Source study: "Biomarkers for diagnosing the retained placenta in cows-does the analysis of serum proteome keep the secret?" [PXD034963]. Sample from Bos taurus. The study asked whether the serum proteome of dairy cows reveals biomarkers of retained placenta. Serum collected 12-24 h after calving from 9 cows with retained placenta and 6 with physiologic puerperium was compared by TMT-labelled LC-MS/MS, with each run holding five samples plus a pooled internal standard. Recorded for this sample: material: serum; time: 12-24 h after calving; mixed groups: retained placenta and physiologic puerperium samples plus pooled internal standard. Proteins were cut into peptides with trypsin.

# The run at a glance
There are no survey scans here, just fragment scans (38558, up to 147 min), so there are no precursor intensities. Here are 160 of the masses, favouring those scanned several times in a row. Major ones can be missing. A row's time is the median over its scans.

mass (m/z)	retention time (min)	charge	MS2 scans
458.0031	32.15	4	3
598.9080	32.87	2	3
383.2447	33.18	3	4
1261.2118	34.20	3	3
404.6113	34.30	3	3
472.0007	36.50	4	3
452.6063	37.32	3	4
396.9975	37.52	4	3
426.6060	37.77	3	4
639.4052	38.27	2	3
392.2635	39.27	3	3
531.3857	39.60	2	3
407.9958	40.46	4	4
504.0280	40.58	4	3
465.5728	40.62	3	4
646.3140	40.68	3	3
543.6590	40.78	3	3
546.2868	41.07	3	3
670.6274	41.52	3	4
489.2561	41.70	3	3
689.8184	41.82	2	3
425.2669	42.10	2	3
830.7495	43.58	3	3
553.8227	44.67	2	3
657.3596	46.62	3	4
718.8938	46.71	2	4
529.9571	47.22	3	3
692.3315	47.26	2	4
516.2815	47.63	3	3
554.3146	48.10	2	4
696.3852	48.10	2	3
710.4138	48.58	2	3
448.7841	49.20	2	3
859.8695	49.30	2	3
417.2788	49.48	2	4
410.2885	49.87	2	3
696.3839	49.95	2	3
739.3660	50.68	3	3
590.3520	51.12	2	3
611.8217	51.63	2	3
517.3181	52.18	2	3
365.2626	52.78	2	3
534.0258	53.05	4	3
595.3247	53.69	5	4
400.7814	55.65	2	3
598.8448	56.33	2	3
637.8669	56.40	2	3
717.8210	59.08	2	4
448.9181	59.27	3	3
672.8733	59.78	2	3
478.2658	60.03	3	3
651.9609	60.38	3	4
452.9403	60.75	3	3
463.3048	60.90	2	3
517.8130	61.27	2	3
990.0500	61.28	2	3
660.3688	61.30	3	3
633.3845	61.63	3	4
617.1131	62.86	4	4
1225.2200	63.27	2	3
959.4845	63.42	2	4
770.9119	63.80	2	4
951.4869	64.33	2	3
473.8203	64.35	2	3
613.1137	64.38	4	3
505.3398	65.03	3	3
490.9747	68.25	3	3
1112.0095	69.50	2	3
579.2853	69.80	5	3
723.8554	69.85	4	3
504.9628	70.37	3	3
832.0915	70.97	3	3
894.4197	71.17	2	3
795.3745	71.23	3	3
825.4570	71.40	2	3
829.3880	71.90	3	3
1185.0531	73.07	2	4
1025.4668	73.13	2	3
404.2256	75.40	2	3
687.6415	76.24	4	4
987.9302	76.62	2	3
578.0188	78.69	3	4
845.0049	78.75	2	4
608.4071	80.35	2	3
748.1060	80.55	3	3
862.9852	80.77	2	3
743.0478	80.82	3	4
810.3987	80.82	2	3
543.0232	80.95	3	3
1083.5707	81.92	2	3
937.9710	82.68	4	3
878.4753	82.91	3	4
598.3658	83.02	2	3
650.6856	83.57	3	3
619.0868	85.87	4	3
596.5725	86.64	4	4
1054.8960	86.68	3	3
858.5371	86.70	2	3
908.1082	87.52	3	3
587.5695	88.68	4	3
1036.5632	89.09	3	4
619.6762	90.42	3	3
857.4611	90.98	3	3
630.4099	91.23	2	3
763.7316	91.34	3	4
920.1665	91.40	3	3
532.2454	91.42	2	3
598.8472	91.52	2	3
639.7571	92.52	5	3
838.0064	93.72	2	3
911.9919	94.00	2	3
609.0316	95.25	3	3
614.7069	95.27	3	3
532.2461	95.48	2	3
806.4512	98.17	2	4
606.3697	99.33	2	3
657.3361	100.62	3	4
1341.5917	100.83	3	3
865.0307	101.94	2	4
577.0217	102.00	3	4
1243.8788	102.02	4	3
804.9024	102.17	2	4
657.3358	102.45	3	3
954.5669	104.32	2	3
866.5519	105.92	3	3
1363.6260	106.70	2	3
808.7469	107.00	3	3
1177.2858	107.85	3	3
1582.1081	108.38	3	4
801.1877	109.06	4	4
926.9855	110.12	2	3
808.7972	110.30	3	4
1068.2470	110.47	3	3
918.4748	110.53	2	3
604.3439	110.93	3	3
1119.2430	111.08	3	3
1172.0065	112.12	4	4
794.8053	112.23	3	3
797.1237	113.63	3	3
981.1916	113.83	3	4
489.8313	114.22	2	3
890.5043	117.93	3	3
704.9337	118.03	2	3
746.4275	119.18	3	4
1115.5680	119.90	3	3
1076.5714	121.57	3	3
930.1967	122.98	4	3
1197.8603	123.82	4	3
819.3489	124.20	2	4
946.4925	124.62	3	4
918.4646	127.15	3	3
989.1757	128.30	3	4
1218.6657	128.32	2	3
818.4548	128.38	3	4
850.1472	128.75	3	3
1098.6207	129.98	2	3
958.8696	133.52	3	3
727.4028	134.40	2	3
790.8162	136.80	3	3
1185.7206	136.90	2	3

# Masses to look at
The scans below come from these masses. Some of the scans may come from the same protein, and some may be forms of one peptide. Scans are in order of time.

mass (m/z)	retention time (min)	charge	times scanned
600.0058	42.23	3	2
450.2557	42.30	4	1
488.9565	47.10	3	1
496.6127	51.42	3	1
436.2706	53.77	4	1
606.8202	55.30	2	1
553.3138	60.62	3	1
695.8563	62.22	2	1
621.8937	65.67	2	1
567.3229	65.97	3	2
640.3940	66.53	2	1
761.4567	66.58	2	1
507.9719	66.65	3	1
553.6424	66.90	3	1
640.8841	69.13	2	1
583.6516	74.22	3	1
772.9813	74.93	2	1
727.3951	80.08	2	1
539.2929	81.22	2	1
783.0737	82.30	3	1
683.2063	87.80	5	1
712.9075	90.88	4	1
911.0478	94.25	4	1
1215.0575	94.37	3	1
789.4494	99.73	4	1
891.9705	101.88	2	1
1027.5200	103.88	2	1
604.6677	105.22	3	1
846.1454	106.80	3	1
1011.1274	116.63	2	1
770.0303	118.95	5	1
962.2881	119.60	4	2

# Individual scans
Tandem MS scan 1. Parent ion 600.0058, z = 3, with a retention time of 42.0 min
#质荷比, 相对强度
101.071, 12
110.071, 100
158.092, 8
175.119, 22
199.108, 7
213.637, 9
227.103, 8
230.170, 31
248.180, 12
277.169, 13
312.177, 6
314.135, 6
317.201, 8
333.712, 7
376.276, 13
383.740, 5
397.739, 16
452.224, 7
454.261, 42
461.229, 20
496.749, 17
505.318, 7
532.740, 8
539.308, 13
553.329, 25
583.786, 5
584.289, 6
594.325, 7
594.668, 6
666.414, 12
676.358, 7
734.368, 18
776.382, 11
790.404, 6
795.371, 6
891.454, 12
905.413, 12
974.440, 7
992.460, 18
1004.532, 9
Ion assignments: y1 = 175.12, y2 = 312.18, y4 = 539.31, y5 = 676.36, y6 = 790.40, y7 = 891.45, y8 = 1004.53, b1 = 317.20, b2 = 454.26, b3 = 553.33, b3²⁺ = 277.17, b4 = 666.41, b4²⁺ = 333.71, b5²⁺ = 397.74, y1-NH3 = 158.09, prec-NH3³⁺ = 594.33, imm. Q = 101.07, imm. H = 110.07, whole tag = 230.17
Top hit: (tmt)-SHVLQLTNHQVHR 0.99
From: Complement C4 (C4, P01030)

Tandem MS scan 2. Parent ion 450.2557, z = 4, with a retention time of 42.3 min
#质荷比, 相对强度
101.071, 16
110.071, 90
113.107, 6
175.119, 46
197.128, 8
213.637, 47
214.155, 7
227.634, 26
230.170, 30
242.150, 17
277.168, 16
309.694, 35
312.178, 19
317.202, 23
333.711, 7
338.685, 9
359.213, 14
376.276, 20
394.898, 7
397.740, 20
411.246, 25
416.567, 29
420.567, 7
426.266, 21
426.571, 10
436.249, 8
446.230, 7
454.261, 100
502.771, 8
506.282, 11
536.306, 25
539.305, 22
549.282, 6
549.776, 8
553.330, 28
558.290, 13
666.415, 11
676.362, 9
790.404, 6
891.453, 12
Same neutral mass as scan 1, in a different charge state and at about the same time. The peaks in common include that scan's b4²⁺, b5²⁺, y1, y2, y4, y5, y6 and y7.
Ion assignments: y1 = 175.12, y2 = 312.18, y3 = 411.25, y4 = 539.31, y5 = 676.36, y5²⁺ = 338.69, y6 = 790.40, y7 = 891.45, y7²⁺ = 446.23, y8²⁺ = 502.77, b1 = 317.20, b2 = 454.26, b2²⁺ = 227.63, b3 = 553.33, b3²⁺ = 277.17, b4 = 666.42, b4²⁺ = 333.71, b5²⁺ = 397.74, y9-NH3²⁺ = 558.29, b2-H2O = 436.25, a2 = 426.27, int(LQ-CO) = 214.16, int(LQ) = 242.15, imm. Q = 101.07, imm. H = 110.07, whole tag = 230.17
Top hit: (tmt)-SHVLQLTNHQVHR 0.99
From: Complement C4 (C4, P01030)

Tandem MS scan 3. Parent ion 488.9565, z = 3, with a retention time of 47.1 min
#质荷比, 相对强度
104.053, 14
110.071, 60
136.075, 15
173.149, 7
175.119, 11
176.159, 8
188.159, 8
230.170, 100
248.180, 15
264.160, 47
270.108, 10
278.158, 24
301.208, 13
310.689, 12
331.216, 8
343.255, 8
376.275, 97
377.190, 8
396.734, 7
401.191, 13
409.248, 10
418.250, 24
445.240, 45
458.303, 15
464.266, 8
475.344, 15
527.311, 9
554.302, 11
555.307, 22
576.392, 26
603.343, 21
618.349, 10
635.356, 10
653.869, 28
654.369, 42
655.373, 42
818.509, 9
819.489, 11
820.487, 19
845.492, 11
Ion assignments: y1 = 376.28, y2 = 475.34, y3 = 576.39, y6 = 845.49, b1 = 301.21, b2 = 464.27, b3²⁺ = 310.69, b6²⁺ = 445.24, b3-NH3 = 603.34, int(PGD) = 270.11, imm. Y = 136.08, whole tag = 230.17
Top hit: (tmt)-AYRPGDTVK(tmt) 0.99
From: Complement C4 (C4, P01030)

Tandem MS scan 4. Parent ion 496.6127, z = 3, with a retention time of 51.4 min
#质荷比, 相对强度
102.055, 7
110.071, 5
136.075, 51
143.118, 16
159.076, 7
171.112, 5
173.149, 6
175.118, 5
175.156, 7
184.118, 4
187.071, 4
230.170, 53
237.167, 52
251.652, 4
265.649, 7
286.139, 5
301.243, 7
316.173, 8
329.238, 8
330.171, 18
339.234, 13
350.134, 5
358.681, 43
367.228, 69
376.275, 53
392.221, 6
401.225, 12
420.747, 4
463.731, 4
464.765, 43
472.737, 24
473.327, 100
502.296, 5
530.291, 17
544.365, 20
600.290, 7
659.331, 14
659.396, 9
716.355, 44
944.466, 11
Ion assignments: y1 = 376.28, y4 = 659.40, b2 = 159.08, b6 = 716.36, b6²⁺ = 358.68, b5-NH3²⁺ = 286.14, imm. E = 102.06, whole tag = 230.17
Top hit: ASC(cam)RLQLEPGK(tmt) 0.35; alternatively ASC(cam)RLQLEGPK(tmt) 0.10
From: Complement C4 (C4, P01030), if the peptide is right

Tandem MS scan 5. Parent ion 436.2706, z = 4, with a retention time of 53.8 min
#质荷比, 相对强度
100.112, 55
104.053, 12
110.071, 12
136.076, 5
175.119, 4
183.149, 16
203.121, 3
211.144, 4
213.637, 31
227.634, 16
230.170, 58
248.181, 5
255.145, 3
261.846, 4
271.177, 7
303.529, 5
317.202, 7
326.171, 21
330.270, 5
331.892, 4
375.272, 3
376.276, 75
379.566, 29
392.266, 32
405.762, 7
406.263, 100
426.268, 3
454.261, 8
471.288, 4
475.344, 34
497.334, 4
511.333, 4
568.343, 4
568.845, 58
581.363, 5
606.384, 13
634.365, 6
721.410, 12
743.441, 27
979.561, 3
Ion assignments: y1 = 376.28, y2 = 475.34, y3 = 606.38, y4 = 721.41, b1 = 317.20, b2 = 454.26, b2²⁺ = 227.63, b3²⁺ = 406.26, b3³⁺ = 271.18, b4³⁺ = 303.53, b5²⁺ = 511.33, b6²⁺ = 568.85, b6³⁺ = 379.57, b7²⁺ = 634.37, a2 = 426.27, int(PL-CO) = 183.15, int(PL) = 211.14, int(PLD) = 326.17, imm. M = 104.05, imm. H = 110.07, whole tag = 230.17
Top hit: (tmt)-SHK(tmt)PLDMVK(tmt) 0.99
From: Complement C4 (C4, P01030)

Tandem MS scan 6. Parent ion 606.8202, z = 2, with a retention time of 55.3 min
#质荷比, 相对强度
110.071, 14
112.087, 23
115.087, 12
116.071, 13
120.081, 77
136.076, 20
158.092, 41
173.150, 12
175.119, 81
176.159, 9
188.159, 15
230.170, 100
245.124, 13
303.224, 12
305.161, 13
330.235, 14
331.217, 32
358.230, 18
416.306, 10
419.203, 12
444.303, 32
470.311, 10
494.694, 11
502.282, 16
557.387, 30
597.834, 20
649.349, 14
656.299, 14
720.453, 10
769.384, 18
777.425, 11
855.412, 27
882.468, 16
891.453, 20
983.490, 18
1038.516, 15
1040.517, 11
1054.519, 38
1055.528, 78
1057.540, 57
Ion assignments: y1 = 175.12, y8 = 855.41, b1 = 358.23, b3 = 502.28, b4 = 649.35, b7 = 891.45, b8 = 1038.52, y1-NH3 = 158.09, y2-NH3 = 305.16, y4-NH3 = 419.20, a1 = 330.24, imm. R-NH3 = 112.09, imm. F = 120.08, whole tag = 230.17
Top hit: (tmt)-QGSFQGGFR 0.99
From: Complement C4 (C4, P01030)

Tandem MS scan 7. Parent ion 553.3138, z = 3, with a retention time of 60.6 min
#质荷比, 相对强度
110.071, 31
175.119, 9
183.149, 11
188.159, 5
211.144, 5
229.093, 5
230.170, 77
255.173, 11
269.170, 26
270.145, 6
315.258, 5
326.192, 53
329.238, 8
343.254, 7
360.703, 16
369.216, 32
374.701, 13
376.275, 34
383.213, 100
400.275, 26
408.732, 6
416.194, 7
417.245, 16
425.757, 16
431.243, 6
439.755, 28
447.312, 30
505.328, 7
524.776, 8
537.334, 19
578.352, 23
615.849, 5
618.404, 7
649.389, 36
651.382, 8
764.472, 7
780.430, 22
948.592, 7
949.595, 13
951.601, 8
Ion assignments: y1 = 376.28, y2 = 447.31, y3 = 578.35, y4 = 649.39, y5 = 780.43, b1 = 329.24, b2 = 400.28, b3 = 537.33, b3²⁺ = 269.17, b4 = 651.38, b4²⁺ = 326.19, b5²⁺ = 383.21, b6²⁺ = 439.76, b5-NH3²⁺ = 374.70, b6-NH3²⁺ = 431.24, int(NN) = 229.09, imm. H = 110.07, whole tag = 230.17
Top hit: (tmt)-VAHNNLMAMAK(tmt) 0.99
From: Complement C4 (C4, P01030)

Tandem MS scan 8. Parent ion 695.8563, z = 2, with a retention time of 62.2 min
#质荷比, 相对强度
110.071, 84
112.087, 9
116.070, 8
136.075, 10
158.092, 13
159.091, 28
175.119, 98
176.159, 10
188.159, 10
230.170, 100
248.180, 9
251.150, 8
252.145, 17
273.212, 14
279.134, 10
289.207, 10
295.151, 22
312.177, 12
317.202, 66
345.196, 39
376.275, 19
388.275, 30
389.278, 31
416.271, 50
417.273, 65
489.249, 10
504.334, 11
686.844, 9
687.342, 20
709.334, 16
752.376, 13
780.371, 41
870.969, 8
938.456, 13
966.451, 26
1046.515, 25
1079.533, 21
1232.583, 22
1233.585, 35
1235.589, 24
Ion assignments: y1 = 175.12, y2 = 312.18, y9 = 1046.52, b1 = 345.20, b3 = 489.25, b5 = 709.33, b6 = 780.37, b7 = 966.45, b8 = 1079.53, y1-NH3 = 158.09, y2-NH3 = 295.15, a1 = 317.20, a6 = 752.38, a7 = 938.46, prec-H2O²⁺ = 686.84, prec-NH3²⁺ = 687.34, int(LH) = 251.15, imm. H = 110.07, imm. R-NH3 = 112.09, imm. Y = 136.08, imm. W = 159.09, whole tag = 230.17
Top hit: (tmt)-DGSYGAWLHR 0.99
From: Complement C4 (C4, P01030)

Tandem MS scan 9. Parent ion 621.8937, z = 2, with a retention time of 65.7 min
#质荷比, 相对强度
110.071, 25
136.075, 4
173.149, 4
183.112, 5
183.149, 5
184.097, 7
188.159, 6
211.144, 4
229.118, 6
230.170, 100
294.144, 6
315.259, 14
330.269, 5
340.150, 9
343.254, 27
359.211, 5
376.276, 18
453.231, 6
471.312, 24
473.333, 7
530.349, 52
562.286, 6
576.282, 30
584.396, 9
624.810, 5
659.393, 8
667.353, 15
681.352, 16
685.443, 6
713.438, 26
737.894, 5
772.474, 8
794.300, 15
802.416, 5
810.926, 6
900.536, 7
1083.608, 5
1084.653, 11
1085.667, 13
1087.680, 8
Ion assignments: y1 = 376.28, y3 = 530.35, y4 = 659.39, y5 = 772.47, y6 = 900.54, b1 = 343.25, b2 = 471.31, b3 = 584.40, b4 = 713.44, a1 = 315.26, a4 = 685.44, whole tag = 230.17
Top hit: (tmt)-LQLEPGK(tmt) 0.99
From: Complement C4 (C4, P01030)

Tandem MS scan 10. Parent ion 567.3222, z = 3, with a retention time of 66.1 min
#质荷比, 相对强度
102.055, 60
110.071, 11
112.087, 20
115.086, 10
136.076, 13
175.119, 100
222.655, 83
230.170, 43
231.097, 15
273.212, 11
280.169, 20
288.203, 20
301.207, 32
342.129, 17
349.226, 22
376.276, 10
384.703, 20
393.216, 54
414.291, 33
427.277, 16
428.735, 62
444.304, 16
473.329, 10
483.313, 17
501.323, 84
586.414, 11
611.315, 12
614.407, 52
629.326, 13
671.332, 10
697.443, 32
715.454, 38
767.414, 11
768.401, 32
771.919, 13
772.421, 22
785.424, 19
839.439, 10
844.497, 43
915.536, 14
Ion assignments: y1 = 175.12, y3 = 444.30, y3²⁺ = 222.66, y4²⁺ = 280.17, y6 = 785.42, y6²⁺ = 393.22, y7²⁺ = 428.74, b1 = 301.21, b2 = 414.29, b3 = 501.32, b4 = 614.41, b5 = 715.45, b6 = 844.50, b7 = 915.54, y3-NH3 = 427.28, y6-H2O = 767.41, y6-NH3 = 768.40, y6-NH3²⁺ = 384.70, y7-NH3 = 839.44, b3-H2O = 483.31, b5-H2O = 697.44, a1 = 273.21, a3 = 473.33, a4 = 586.41, int(TE) = 231.10, int(PED) = 342.13, int(PEDLR) = 611.32, imm. E = 102.06, imm. R-NH3 = 112.09, whole tag = 230.17
Top hit: (tmt)-ALSLTEAPEDLRR 0.99
From: Complement C4 (C4, P01030)

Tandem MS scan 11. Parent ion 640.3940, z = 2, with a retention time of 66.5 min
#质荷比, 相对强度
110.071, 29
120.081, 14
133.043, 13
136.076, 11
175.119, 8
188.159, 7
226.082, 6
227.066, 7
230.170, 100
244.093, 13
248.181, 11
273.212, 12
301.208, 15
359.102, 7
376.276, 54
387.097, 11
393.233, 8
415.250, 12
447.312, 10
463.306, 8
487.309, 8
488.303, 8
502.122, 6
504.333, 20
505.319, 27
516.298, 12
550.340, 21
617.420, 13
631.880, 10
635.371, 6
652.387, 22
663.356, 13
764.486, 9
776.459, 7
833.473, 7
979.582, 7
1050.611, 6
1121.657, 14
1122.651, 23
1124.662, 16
Ion assignments: y1 = 376.28, y2 = 447.31, y3 = 504.33, y4 = 617.42, y5 = 764.49, y7 = 979.58, b1 = 301.21, b2 = 415.25, b3 = 516.30, b5 = 776.46, b6 = 833.47, y3-NH3 = 487.31, a1 = 273.21, a3 = 488.30, prec-NH3²⁺ = 631.88, imm. F = 120.08, whole tag = 230.17
Top hit: (tmt)-ANTFLGAK(tmt) 0.99
From: Complement C4 (C4, P01030)

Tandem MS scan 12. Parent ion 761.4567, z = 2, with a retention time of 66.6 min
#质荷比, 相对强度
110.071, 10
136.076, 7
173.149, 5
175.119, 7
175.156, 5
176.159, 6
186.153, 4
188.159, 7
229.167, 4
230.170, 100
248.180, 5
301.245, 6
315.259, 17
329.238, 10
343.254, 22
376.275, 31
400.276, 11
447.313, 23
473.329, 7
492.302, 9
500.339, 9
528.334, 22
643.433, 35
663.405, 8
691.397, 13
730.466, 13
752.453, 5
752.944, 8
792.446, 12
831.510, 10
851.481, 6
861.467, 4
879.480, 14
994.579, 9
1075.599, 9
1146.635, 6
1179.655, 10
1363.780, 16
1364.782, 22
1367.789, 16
Ion assignments: y1 = 376.28, y2 = 447.31, y4 = 643.43, y5 = 730.47, y6 = 831.51, y7 = 994.58, y9 = 1179.66, b1 = 343.25, b2 = 400.28, b3 = 528.33, b4 = 691.40, b5 = 792.45, b6 = 879.48, b8 = 1075.60, b9 = 1146.64, b6-H2O = 861.47, a1 = 315.26, a3 = 500.34, a4 = 663.41, a6 = 851.48, prec-H2O²⁺ = 752.45, prec-NH3²⁺ = 752.94, imm. Y = 136.08, whole tag = 230.17
Top hit: (tmt)-LGQYTSPVAK(tmt) 0.99
From: Complement C4 (C4, P01030)

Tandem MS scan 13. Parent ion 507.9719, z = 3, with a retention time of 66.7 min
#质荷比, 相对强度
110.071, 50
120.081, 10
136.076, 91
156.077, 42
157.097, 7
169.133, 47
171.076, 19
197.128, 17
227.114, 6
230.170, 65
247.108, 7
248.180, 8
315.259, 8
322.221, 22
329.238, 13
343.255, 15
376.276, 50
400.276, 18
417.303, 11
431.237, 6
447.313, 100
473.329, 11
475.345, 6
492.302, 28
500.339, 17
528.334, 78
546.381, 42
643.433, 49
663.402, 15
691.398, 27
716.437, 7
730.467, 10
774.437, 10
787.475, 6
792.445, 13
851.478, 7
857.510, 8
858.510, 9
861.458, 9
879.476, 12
The same neutral mass as scan 12, in a different charge state and at about the same time. Recurring here: scan 12's b3, b4, b5, b6, y1, y2, y4 and y5.
Ion assignments: y1 = 376.28, y2 = 447.31, y3 = 546.38, y4 = 643.43, y4²⁺ = 322.22, y5 = 730.47, b1 = 343.26, b2 = 400.28, b3 = 528.33, b4 = 691.40, b5 = 792.45, b6 = 879.48, b5-H2O = 774.44, a1 = 315.26, a3 = 500.34, a4 = 663.40, a6 = 851.48, int(PV-CO) = 169.13, int(PV) = 197.13, imm. Y = 136.08, whole tag = 230.17
Top hit: (tmt)-LGQYTSPVAK(tmt) 0.99
From: Complement C4 (C4, P01030)

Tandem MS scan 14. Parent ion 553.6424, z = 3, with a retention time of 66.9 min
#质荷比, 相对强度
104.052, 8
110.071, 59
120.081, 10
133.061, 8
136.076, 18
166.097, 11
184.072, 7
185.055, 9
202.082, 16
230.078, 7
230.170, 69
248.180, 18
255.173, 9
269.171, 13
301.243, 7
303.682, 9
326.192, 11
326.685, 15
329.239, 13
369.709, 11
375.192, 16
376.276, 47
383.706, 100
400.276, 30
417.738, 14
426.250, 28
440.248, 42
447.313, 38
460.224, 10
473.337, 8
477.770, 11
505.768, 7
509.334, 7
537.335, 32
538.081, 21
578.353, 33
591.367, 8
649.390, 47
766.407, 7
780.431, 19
Against scan 7, the neutral mass is about 0.99 Da heavier. Recurring here: that scan's b2, b3, b3²⁺, y1, y2, y3, y4 and y5. Moved by the same mass, divided by the ion's charge: that scan's b4²⁺ to 326.69, b5²⁺ to 383.71, b6²⁺ to 440.25.
Ion assignments: y1 = 376.28, y2 = 447.31, y3 = 578.35, y4 = 649.39, y5 = 780.43, b1 = 329.24, b2 = 400.28, b3 = 537.34, b3²⁺ = 269.17, b4²⁺ = 326.69, b5 = 766.41, b5²⁺ = 383.71, b6²⁺ = 440.25, b7²⁺ = 505.77, b5-NH3²⁺ = 375.19, a1 = 301.24, int(N(deam)N-CO) = 202.08, int(N(deam)N) = 230.08, imm. M = 104.05, imm. H = 110.07, whole tag = 230.17
Top hit: (tmt)-VAHN(deam)NLMAMAK(tmt) 0.55; alternatively (tmt)-VAHNN(deam)LMAMAK(tmt) 0.40
From: Complement C4 (C4, P01030)

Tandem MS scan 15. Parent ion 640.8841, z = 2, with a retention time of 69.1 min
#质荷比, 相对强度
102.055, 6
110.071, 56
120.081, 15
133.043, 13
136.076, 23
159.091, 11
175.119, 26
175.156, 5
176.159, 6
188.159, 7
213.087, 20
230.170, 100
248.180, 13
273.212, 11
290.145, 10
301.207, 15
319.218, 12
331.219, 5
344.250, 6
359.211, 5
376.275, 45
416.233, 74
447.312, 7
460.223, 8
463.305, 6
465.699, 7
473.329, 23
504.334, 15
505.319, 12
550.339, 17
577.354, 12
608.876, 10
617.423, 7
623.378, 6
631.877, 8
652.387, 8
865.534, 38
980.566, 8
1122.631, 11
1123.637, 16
Against scan 11, the neutral mass is about 0.98 Da heavier. Shared peaks include scan 11's b1, y1, y2, y3 and y4. Shifted by that mass: scan 11's b2 to 416.23, y7 to 980.57.
Ion assignments: y1 = 376.28, y2 = 447.31, y3 = 504.33, y4 = 617.42, y6 = 865.53, y7 = 980.57, b1 = 301.21, b2 = 416.23, a1 = 273.21, prec-H2O²⁺ = 631.88, imm. F = 120.08, whole tag = 230.17
Top hit: (tmt)-AN(deam)TFLGAK(tmt) 0.99
From: Complement C4 (C4, P01030)

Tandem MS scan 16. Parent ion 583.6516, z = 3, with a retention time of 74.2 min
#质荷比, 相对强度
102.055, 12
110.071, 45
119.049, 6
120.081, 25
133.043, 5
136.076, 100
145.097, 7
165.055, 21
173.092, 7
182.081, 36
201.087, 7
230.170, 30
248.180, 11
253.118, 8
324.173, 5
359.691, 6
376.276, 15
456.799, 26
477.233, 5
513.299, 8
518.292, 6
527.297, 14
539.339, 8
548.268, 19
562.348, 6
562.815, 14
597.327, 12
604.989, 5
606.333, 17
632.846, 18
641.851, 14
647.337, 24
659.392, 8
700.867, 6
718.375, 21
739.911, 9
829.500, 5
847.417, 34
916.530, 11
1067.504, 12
Ion assignments: y1 = 182.08, y2 = 253.12, b5 = 659.39, b7 = 829.50, b8 = 916.53, b9²⁺ = 527.30, b10²⁺ = 562.82, b11²⁺ = 606.33, b12²⁺ = 641.85, b9-H2O²⁺ = 518.29, b11-H2O²⁺ = 597.33, b12-H2O²⁺ = 632.85, b14-H2O²⁺ = 739.91, int(TA-CO) = 145.10, int(TA) = 173.09, imm. H = 110.07, imm. Y = 136.08, whole tag = 230.17
Top hit: (tmt)-ATSGLLGSHASAITAY 0.99
From: Complement C4 (C4, P01030)

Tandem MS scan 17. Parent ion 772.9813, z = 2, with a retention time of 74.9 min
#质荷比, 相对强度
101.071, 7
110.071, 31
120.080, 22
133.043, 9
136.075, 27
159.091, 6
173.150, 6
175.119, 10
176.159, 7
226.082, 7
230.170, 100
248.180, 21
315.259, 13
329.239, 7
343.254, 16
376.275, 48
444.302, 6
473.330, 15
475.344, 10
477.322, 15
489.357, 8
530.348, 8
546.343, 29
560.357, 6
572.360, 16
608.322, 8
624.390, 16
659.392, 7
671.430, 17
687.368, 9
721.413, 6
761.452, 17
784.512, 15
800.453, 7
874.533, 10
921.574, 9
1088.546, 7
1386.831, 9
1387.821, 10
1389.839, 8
Ion assignments: y1 = 376.28, y2 = 477.32, y3 = 624.39, y4 = 761.45, y5 = 874.53, b1 = 343.25, b2 = 444.30, b3 = 572.36, b4 = 671.43, b5 = 784.51, b6 = 921.57, a1 = 315.26, imm. Q = 101.07, imm. H = 110.07, imm. F = 120.08, whole tag = 230.17
Top hit: (tmt)-ITQVLHFTK(tmt) 0.99
From: Complement C4 (C4, P01030)

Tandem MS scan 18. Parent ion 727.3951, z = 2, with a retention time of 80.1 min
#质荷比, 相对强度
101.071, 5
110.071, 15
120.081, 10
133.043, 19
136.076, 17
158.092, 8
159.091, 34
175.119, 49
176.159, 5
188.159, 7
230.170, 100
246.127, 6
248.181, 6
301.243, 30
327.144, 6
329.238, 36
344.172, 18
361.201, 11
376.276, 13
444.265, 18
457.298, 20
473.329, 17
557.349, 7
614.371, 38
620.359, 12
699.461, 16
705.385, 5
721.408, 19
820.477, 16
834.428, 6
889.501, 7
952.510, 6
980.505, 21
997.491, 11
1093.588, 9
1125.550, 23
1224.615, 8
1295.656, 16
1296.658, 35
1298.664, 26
Ion assignments: y1 = 175.12, y2 = 361.20, y6 = 834.43, y7 = 997.49, y8 = 1125.55, b1 = 329.24, b2 = 457.30, b3 = 620.36, b4 = 721.41, b5 = 820.48, b6 = 980.51, b7 = 1093.59, y1-NH3 = 158.09, y2-NH3 = 344.17, a1 = 301.24, a6 = 952.51, imm. Q = 101.07, imm. C(cam) = 133.04, imm. Y = 136.08, imm. W = 159.09, whole tag = 230.17
Top hit: (tmt)-VQYTVC(cam)IWR 0.99
From: Complement C4 (C4, P01030)

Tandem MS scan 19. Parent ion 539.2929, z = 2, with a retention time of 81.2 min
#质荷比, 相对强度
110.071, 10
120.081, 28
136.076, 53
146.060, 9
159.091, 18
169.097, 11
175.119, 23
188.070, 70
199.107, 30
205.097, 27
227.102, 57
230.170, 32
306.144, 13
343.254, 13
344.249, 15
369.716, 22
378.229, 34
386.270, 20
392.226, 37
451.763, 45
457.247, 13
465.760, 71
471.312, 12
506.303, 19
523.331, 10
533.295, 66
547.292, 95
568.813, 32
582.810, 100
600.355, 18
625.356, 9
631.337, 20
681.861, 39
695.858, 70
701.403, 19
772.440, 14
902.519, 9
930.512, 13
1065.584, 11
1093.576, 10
Ion assignments: y1 = 205.10, y2 = 306.14, b1 = 343.25, b2 = 471.31, b3 = 600.36, b4 = 701.40, b5 = 772.44, imm. W = 159.09, whole tag = 230.17
Top hit: (tmt)-LQETATW 0.85
From: Complement C4 (C4, P01030)

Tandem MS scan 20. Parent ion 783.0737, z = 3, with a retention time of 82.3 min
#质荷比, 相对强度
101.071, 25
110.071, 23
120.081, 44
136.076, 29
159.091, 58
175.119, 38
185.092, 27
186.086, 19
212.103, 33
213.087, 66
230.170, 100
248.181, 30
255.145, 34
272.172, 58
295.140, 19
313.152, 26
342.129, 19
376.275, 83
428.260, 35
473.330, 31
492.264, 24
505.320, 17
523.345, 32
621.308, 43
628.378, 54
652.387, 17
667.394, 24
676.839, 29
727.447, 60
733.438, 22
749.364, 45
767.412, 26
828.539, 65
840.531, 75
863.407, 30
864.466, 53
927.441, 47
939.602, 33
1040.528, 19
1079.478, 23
Ion assignments: y1 = 175.12, y2 = 272.17, y4 = 428.26, y6 = 628.38, y7 = 727.45, y8 = 840.53, y9 = 939.60, b2 = 492.26, b3 = 621.31, b4 = 749.36, b5 = 863.41, b7 = 1079.48, y2-NH3 = 255.15, imm. Q = 101.07, imm. F = 120.08, whole tag = 230.17
Top hit: (tmt)-DFEQNTDGSGQVIVSIGVPR 0.99
From: Complement C4 (C4, P01030)

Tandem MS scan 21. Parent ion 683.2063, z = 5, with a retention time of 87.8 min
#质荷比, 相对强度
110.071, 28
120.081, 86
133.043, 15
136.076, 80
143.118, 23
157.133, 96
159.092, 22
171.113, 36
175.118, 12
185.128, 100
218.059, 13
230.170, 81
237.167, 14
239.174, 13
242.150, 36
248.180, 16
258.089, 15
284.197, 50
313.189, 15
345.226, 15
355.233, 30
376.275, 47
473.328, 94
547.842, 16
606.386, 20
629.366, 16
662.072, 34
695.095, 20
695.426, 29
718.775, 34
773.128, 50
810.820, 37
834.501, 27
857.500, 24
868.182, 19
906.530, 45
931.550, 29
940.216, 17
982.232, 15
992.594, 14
Ion assignments: y1 = 376.28, y3 = 606.39, y5 = 834.50, y6 = 931.55, y12²⁺ = 992.59, y12³⁺ = 662.07, y13³⁺ = 695.10, y14³⁺ = 718.78, y15³⁺ = 773.13, y16³⁺ = 810.82, y18³⁺ = 868.18, y19³⁺ = 906.53, y22³⁺ = 982.23, b2 = 185.13, b3 = 284.20, b4 = 355.23, a2 = 157.13, int(VA-CO) = 143.12, int(VA) = 171.11, int(ALG) = 242.15, int(ALGA) = 313.19, imm. H = 110.07, imm. Y = 136.08, whole tag = 230.17, y13³⁺ M+1 = 695.43
Top hit: ALVALGAVDTALYAVGGK(tmt)SHK(tmt)PLDMVK(tmt) 0.99
From: Complement C4 (C4, P01030)

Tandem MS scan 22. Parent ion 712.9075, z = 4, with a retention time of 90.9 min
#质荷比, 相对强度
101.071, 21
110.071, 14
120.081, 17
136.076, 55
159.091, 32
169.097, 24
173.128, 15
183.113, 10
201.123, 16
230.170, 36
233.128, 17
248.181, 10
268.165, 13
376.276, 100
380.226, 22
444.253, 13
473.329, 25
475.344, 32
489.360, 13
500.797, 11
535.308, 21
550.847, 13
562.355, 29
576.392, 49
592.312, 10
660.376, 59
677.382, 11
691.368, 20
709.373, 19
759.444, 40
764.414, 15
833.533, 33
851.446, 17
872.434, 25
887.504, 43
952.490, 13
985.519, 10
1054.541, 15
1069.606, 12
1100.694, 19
Ion assignments: y1 = 376.28, y2 = 475.34, y3 = 576.39, y6 = 833.53, y9 = 1100.69, y9²⁺ = 550.85, b4 = 660.38, b5 = 759.44, b6 = 887.50, b8-H2O = 1069.61, int(PA) = 169.10, int(IS-CO) = 173.13, int(IS-H2O) = 183.11, int(IS) = 201.12, int(PAV) = 268.17, imm. Q = 101.07, imm. Y = 136.08, whole tag = 230.17
Top hit: (tmt)-TISEVQLSVSAGSPYPAVGSLTVK(tmt) 0.90
From: Complement C4 (C4, P01030)
Probably mixed in: (tmt)-YAASSYLSLTSSDWK(tmt)/3 at m/z 713.04, with b3 = 535.31, y2 = 562.36, y3 = 677.38, b5 = 709.37, y4 = 764.41, y5 = 851.45, b6 = 872.43, y6 = 952.49, b7 = 985.52

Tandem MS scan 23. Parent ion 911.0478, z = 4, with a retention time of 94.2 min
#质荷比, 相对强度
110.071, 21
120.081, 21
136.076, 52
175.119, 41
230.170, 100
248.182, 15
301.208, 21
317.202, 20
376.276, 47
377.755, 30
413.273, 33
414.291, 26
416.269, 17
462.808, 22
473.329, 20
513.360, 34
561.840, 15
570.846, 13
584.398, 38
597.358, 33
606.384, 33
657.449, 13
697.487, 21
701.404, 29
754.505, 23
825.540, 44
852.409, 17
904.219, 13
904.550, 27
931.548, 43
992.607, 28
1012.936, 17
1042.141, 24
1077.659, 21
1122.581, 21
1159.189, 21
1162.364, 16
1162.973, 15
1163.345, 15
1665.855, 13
Compared with scan 21, the neutral mass is about 229.17 Da heavier. The peaks in common include that scan's y1, y3, y6 and y12²⁺. Moved by the same mass: scan 21's b2 to 414.29, b3 to 513.36, b4 to 584.40.
Ion assignments: y1 = 376.28, y3 = 606.38, y6 = 931.55, y12²⁺ = 992.61, y13²⁺ = 1042.14, y14²⁺ = 1077.66, y15²⁺ = 1159.19, b1 = 301.21, b2 = 414.29, b3 = 513.36, b4 = 584.40, b5 = 697.49, b6 = 754.51, b7 = 825.54, b21³⁺ = 904.22, imm. H = 110.07, imm. Y = 136.08, whole tag = 230.17, b21³⁺ M+1 = 904.55
Top hit: (tmt)-ALVALGAVDTALYAVGGK(tmt)SHK(tmt)PLDMVK(tmt) 0.99
From: Complement C4 (C4, P01030)

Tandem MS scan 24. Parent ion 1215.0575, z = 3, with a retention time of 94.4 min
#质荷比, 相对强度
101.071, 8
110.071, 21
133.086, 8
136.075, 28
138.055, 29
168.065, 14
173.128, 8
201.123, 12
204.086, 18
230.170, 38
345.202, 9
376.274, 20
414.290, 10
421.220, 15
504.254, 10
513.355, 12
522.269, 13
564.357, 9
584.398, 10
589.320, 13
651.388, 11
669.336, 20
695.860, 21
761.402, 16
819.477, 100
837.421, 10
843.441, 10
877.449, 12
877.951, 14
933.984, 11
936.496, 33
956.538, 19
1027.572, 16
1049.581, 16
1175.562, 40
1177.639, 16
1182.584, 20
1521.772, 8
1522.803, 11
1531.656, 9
Ion assignments: y1 = 376.27, b2 = 414.29, b3 = 513.36, b4 = 584.40, imm. H = 110.07, imm. Y = 136.08, whole tag = 230.17
Top hit: (tmt)-ALVALGAVDTALYAVGGK(tmt)SHK(tmt)PLDMVK(tmt) as its M+2 isotope 0.55
From: Complement C4 (C4, P01030), if the peptide is right

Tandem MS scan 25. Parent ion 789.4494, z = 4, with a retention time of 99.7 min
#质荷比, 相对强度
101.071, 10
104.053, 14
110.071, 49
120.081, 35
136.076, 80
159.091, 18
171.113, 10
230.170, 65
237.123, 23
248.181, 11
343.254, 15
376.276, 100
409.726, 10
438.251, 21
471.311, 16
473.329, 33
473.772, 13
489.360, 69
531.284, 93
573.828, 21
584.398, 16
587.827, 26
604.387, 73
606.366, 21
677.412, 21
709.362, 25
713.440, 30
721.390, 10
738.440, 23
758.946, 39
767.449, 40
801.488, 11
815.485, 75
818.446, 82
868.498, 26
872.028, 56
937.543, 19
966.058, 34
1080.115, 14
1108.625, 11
Against scan 9, the neutral mass is about 1912.00 Da heavier. Shared peaks include that scan's b1, b2, b3, b4 and y1.
Ion assignments: y1 = 376.28, y2 = 489.36, y3 = 604.39, y4 = 767.45, y5 = 868.50, b1 = 343.25, b2 = 471.31, b3 = 584.40, b4 = 713.44, b8²⁺ = 677.41, b9²⁺ = 758.95, b10²⁺ = 815.49, b11²⁺ = 872.03, b12²⁺ = 937.54, b13²⁺ = 966.06, b15²⁺ = 1080.12, b16²⁺ = 1108.63, int(GL) = 171.11, imm. Q = 101.07, imm. M = 104.05, imm. Y = 136.08, whole tag = 230.17
Top hit: (tmt)-LQLEPGK(tmt)EYLIMGLDGATYDLK(tmt) 0.99
From: Complement C4 (C4, P01030)
Probably mixed in: (tmt)-LFTFHADIC(cam)TLPDTEK(tmt)/3 at m/z 789.42, with y3 = 606.37, y4 = 721.39, b4 = 738.44, y5 = 818.45

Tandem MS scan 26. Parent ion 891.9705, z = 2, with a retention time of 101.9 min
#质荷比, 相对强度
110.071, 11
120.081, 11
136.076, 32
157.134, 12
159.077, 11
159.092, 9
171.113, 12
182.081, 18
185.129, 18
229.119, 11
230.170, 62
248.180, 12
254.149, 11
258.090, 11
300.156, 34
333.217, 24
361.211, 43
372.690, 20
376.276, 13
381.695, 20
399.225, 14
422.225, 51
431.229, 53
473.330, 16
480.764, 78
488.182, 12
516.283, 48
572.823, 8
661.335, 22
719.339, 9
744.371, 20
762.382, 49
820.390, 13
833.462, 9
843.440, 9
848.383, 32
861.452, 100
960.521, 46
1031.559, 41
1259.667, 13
Ion assignments: y1 = 182.08, b4 = 661.34, b5 = 762.38, b6 = 861.45, b7 = 960.52, b8 = 1031.56, b10 = 1259.67, b5-H2O = 744.37, b6-H2O = 843.44, a6 = 833.46, int(ALD) = 300.16, int(VALD) = 399.23, imm. Y = 136.08, whole tag = 230.17
Top hit: (tmt)-STQDTVVALDALSAY 0.99
From: Complement C4 (C4, P01030)

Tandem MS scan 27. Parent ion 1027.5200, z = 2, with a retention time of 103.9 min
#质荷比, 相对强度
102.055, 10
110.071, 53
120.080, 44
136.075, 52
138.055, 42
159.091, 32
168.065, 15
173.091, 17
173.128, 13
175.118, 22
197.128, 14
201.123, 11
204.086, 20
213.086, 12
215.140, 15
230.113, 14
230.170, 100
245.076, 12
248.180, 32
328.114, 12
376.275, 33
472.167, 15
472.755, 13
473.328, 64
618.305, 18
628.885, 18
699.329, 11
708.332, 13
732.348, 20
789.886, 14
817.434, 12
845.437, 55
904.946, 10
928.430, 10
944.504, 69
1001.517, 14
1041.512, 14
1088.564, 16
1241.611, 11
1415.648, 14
Ion assignments: b3 = 618.31, b5 = 732.35, b6 = 845.44, b7 = 944.50, b8 = 1001.52, b9 = 1088.56, b12-H2O = 1415.65, a6 = 817.43, imm. E = 102.06, imm. F = 120.08, whole tag = 230.17
Top hit: (tmt)-EMQGGLVGSDETVALTAF 0.85
From: Complement C4 (C4, P01030)

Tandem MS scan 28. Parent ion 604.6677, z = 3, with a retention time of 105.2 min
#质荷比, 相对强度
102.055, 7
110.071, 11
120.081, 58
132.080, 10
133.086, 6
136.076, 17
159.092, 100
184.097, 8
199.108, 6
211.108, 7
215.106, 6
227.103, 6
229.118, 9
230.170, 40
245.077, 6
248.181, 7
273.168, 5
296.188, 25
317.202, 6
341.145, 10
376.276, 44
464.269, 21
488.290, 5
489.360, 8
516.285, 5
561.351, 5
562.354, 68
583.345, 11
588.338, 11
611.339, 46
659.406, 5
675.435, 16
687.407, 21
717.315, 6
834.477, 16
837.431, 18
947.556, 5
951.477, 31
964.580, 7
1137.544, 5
Ion assignments: y1 = 376.28, y2 = 562.35, y3 = 675.44, y5²⁺ = 488.29, b1 = 317.20, b2 = 464.27, b3 = 611.34, b5 = 837.43, b6 = 951.48, b7 = 1137.54, y2-NH3²⁺ = 273.17, a3 = 583.35, int(PE-CO) = 199.11, int(PE) = 227.10, int(PEN) = 341.15, imm. E = 102.06, imm. F = 120.08, imm. W = 159.09, whole tag = 230.17
Top hit: (tmt)-SFFPENWLWK(tmt) 0.99
From: Complement C4 (C4, P01030)

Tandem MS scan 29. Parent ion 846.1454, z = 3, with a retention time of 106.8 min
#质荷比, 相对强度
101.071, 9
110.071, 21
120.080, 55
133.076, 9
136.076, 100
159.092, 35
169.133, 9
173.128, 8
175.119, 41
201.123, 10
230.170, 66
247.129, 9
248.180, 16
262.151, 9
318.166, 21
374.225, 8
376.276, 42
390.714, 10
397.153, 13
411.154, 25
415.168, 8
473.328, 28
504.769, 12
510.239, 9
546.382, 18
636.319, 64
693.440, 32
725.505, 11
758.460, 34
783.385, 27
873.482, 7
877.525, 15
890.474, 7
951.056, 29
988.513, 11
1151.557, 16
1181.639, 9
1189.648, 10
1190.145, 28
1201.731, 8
Ion assignments: y1 = 175.12, y8 = 1201.73, y10²⁺ = 693.44, y14²⁺ = 877.53, y15²⁺ = 951.06, b2 = 374.23, b4 = 636.32, b5 = 783.39, b9 = 1151.56, b13²⁺ = 890.47, b18²⁺ = 1181.64, imm. Q = 101.07, imm. F = 120.08, whole tag = 230.17
Top hit: (tmt)-GSFDFPVGDAISK(tmt)ILQVER 0.90
From: Complement C4 (C4, P01030)

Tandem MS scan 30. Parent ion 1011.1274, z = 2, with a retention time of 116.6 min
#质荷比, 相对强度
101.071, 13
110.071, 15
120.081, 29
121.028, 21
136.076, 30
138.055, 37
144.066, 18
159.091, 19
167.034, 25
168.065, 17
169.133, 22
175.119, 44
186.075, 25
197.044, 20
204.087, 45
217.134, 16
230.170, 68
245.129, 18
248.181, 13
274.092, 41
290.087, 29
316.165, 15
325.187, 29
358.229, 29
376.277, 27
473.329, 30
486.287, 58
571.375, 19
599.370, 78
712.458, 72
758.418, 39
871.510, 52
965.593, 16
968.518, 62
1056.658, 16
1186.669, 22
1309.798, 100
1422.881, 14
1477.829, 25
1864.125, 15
Ion assignments: y1 = 175.12, y9 = 1056.66, y12 = 1309.80, y13 = 1422.88, b1 = 358.23, b2 = 486.29, b3 = 599.37, b4 = 712.46, b7 = 965.59, a3 = 571.38, imm. Q = 101.07, imm. F = 120.08, whole tag = 230.17
Top hit: (tmt)-QQLIPGVPFLLQALVR 0.90
From: Complement C4 (C4, P01030)

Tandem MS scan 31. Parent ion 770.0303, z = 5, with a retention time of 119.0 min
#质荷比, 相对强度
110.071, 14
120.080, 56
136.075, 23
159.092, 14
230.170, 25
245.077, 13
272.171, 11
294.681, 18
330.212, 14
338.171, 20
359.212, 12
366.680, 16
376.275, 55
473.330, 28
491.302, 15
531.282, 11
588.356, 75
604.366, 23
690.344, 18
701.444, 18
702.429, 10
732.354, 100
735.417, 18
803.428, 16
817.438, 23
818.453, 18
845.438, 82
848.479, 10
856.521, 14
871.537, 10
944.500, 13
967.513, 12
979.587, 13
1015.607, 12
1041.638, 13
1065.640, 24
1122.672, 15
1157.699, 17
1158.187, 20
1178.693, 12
Against scan 27, this peptide measures about 1792.09 Da heavier. The peaks in common include that scan's b5, b6 and b7.
Ion assignments: y1 = 376.28, y2 = 491.30, y3 = 588.36, y3²⁺ = 294.68, y4 = 701.44, y6 = 871.54, y8 = 1041.64, y9 = 1178.69, y14²⁺ = 856.52, y15³⁺ = 604.37, y16²⁺ = 979.59, y18²⁺ = 1065.64, y20²⁺ = 1157.70, b1 = 359.21, b5 = 732.35, b6 = 845.44, b7 = 944.50, a6 = 817.44, int(DE) = 245.08, imm. H = 110.07, imm. F = 120.08, whole tag = 230.17
Top hit: (tmt)-EMQGGLVGSDETVALTAFVVIALHHGLAVLPDK(tmt) 0.99
From: Complement C4 (C4, P01030)

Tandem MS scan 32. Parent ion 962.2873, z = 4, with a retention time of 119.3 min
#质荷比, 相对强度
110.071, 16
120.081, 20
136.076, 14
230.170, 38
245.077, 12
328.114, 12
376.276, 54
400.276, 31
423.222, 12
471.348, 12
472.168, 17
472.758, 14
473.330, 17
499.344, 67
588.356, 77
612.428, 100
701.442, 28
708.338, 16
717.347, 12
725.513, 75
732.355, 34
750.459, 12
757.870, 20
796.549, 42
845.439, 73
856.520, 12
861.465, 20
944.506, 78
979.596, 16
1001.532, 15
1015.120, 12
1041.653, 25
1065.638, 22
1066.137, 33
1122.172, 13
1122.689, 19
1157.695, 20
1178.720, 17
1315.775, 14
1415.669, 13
Same neutral mass as scan 31, in a different charge state and at about the same time. The peaks in common include that scan's y1, y3, y4, y8, y14²⁺, y16²⁺, y18²⁺ and y20²⁺.
Ion assignments: y1 = 376.28, y3 = 588.36, y4 = 701.44, y8 = 1041.65, y9 = 1178.72, y10 = 1315.78, y12²⁺ = 750.46, y14²⁺ = 856.52, y16²⁺ = 979.60, y17²⁺ = 1015.12, y18²⁺ = 1065.64, y19²⁺ = 1122.17, y20²⁺ = 1157.70, b5 = 732.36, b6 = 845.44, b7 = 944.51, b8 = 1001.53, b12-H2O = 1415.67, int(DE) = 245.08, imm. H = 110.07, imm. F = 120.08, whole tag = 230.17, y18²⁺ M+1 = 1066.14
Top hit: (tmt)-EMQGGLVGSDETVALTAFVVIALHHGLAVLPDK(tmt) 0.99
From: Complement C4 (C4, P01030)

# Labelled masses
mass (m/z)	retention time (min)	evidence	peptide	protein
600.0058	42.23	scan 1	(tmt)-SHVLQLTNHQVHR	C4
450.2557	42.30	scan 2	(tmt)-SHVLQLTNHQVHR	C4
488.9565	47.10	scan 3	(tmt)-AYRPGDTVK(tmt)	C4
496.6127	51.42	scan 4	ASC(cam)RLQLEPGK(tmt) (only a guess)	C4, if the peptide is right
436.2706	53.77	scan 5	(tmt)-SHK(tmt)PLDMVK(tmt)	C4
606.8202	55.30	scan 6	(tmt)-QGSFQGGFR	C4
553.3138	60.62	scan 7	(tmt)-VAHNNLMAMAK(tmt)	C4
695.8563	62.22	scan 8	(tmt)-DGSYGAWLHR	C4
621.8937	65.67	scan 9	(tmt)-LQLEPGK(tmt)	C4
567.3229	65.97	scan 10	(tmt)-ALSLTEAPEDLRR	C4
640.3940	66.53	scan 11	(tmt)-ANTFLGAK(tmt)	C4
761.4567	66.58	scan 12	(tmt)-LGQYTSPVAK(tmt)	C4
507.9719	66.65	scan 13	(tmt)-LGQYTSPVAK(tmt)	C4
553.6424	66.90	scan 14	(tmt)-VAHN(deam)NLMAMAK(tmt) (site uncertain)	C4
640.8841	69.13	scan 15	(tmt)-AN(deam)TFLGAK(tmt)	C4
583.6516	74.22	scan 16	(tmt)-ATSGLLGSHASAITAY	C4
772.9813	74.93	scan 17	(tmt)-ITQVLHFTK(tmt)	C4
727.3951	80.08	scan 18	(tmt)-VQYTVC(cam)IWR	C4
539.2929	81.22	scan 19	(tmt)-LQETATW	C4
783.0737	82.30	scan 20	(tmt)-DFEQNTDGSGQVIVSIGVPR	C4
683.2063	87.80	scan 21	ALVALGAVDTALYAVGGK(tmt)SHK(tmt)PLDMVK(tmt)	C4
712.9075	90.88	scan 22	(tmt)-TISEVQLSVSAGSPYPAVGSLTVK(tmt)	C4
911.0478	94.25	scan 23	(tmt)-ALVALGAVDTALYAVGGK(tmt)SHK(tmt)PLDMVK(tmt)	C4
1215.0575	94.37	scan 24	(tmt)-ALVALGAVDTALYAVGGK(tmt)SHK(tmt)PLDMVK(tmt) as its M+2 isotope (uncertain)	C4, if the peptide is right
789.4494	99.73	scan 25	(tmt)-LQLEPGK(tmt)EYLIMGLDGATYDLK(tmt)	C4
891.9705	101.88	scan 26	(tmt)-STQDTVVALDALSAY	C4
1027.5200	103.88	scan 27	(tmt)-EMQGGLVGSDETVALTAF	C4
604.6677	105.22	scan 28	(tmt)-SFFPENWLWK(tmt)	C4
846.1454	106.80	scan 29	(tmt)-GSFDFPVGDAISK(tmt)ILQVER	C4
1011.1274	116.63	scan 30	(tmt)-QQLIPGVPFLLQALVR	C4
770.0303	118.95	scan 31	(tmt)-EMQGGLVGSDETVALTAFVVIALHHGLAVLPDK(tmt)	C4
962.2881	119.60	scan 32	(tmt)-EMQGGLVGSDETVALTAFVVIALHHGLAVLPDK(tmt)	C4

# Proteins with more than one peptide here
- Scans 1, 2, 3, 5, 6, 7, 8, 9, 10, 11, 12, 13, 14, 15, 16, 17, 18, 19, 20, 21, 22, 23, 25, 26, 27, 28, 29, 30, 31 and 32: 24 peptides of Complement C4 (C4, P01030). These scans cover residues 375-390, 418-461, 578-586, 595-621, 689-698, 774-783, 915-933, 1061-1070, 1098-1104, 1125-1157, 1172-1219, 1289-1312, 1338-1350, 1463-1471, 1644-1652 and 1672-1693 of its 1741 residues. Scans 4 and 24 may belong here too.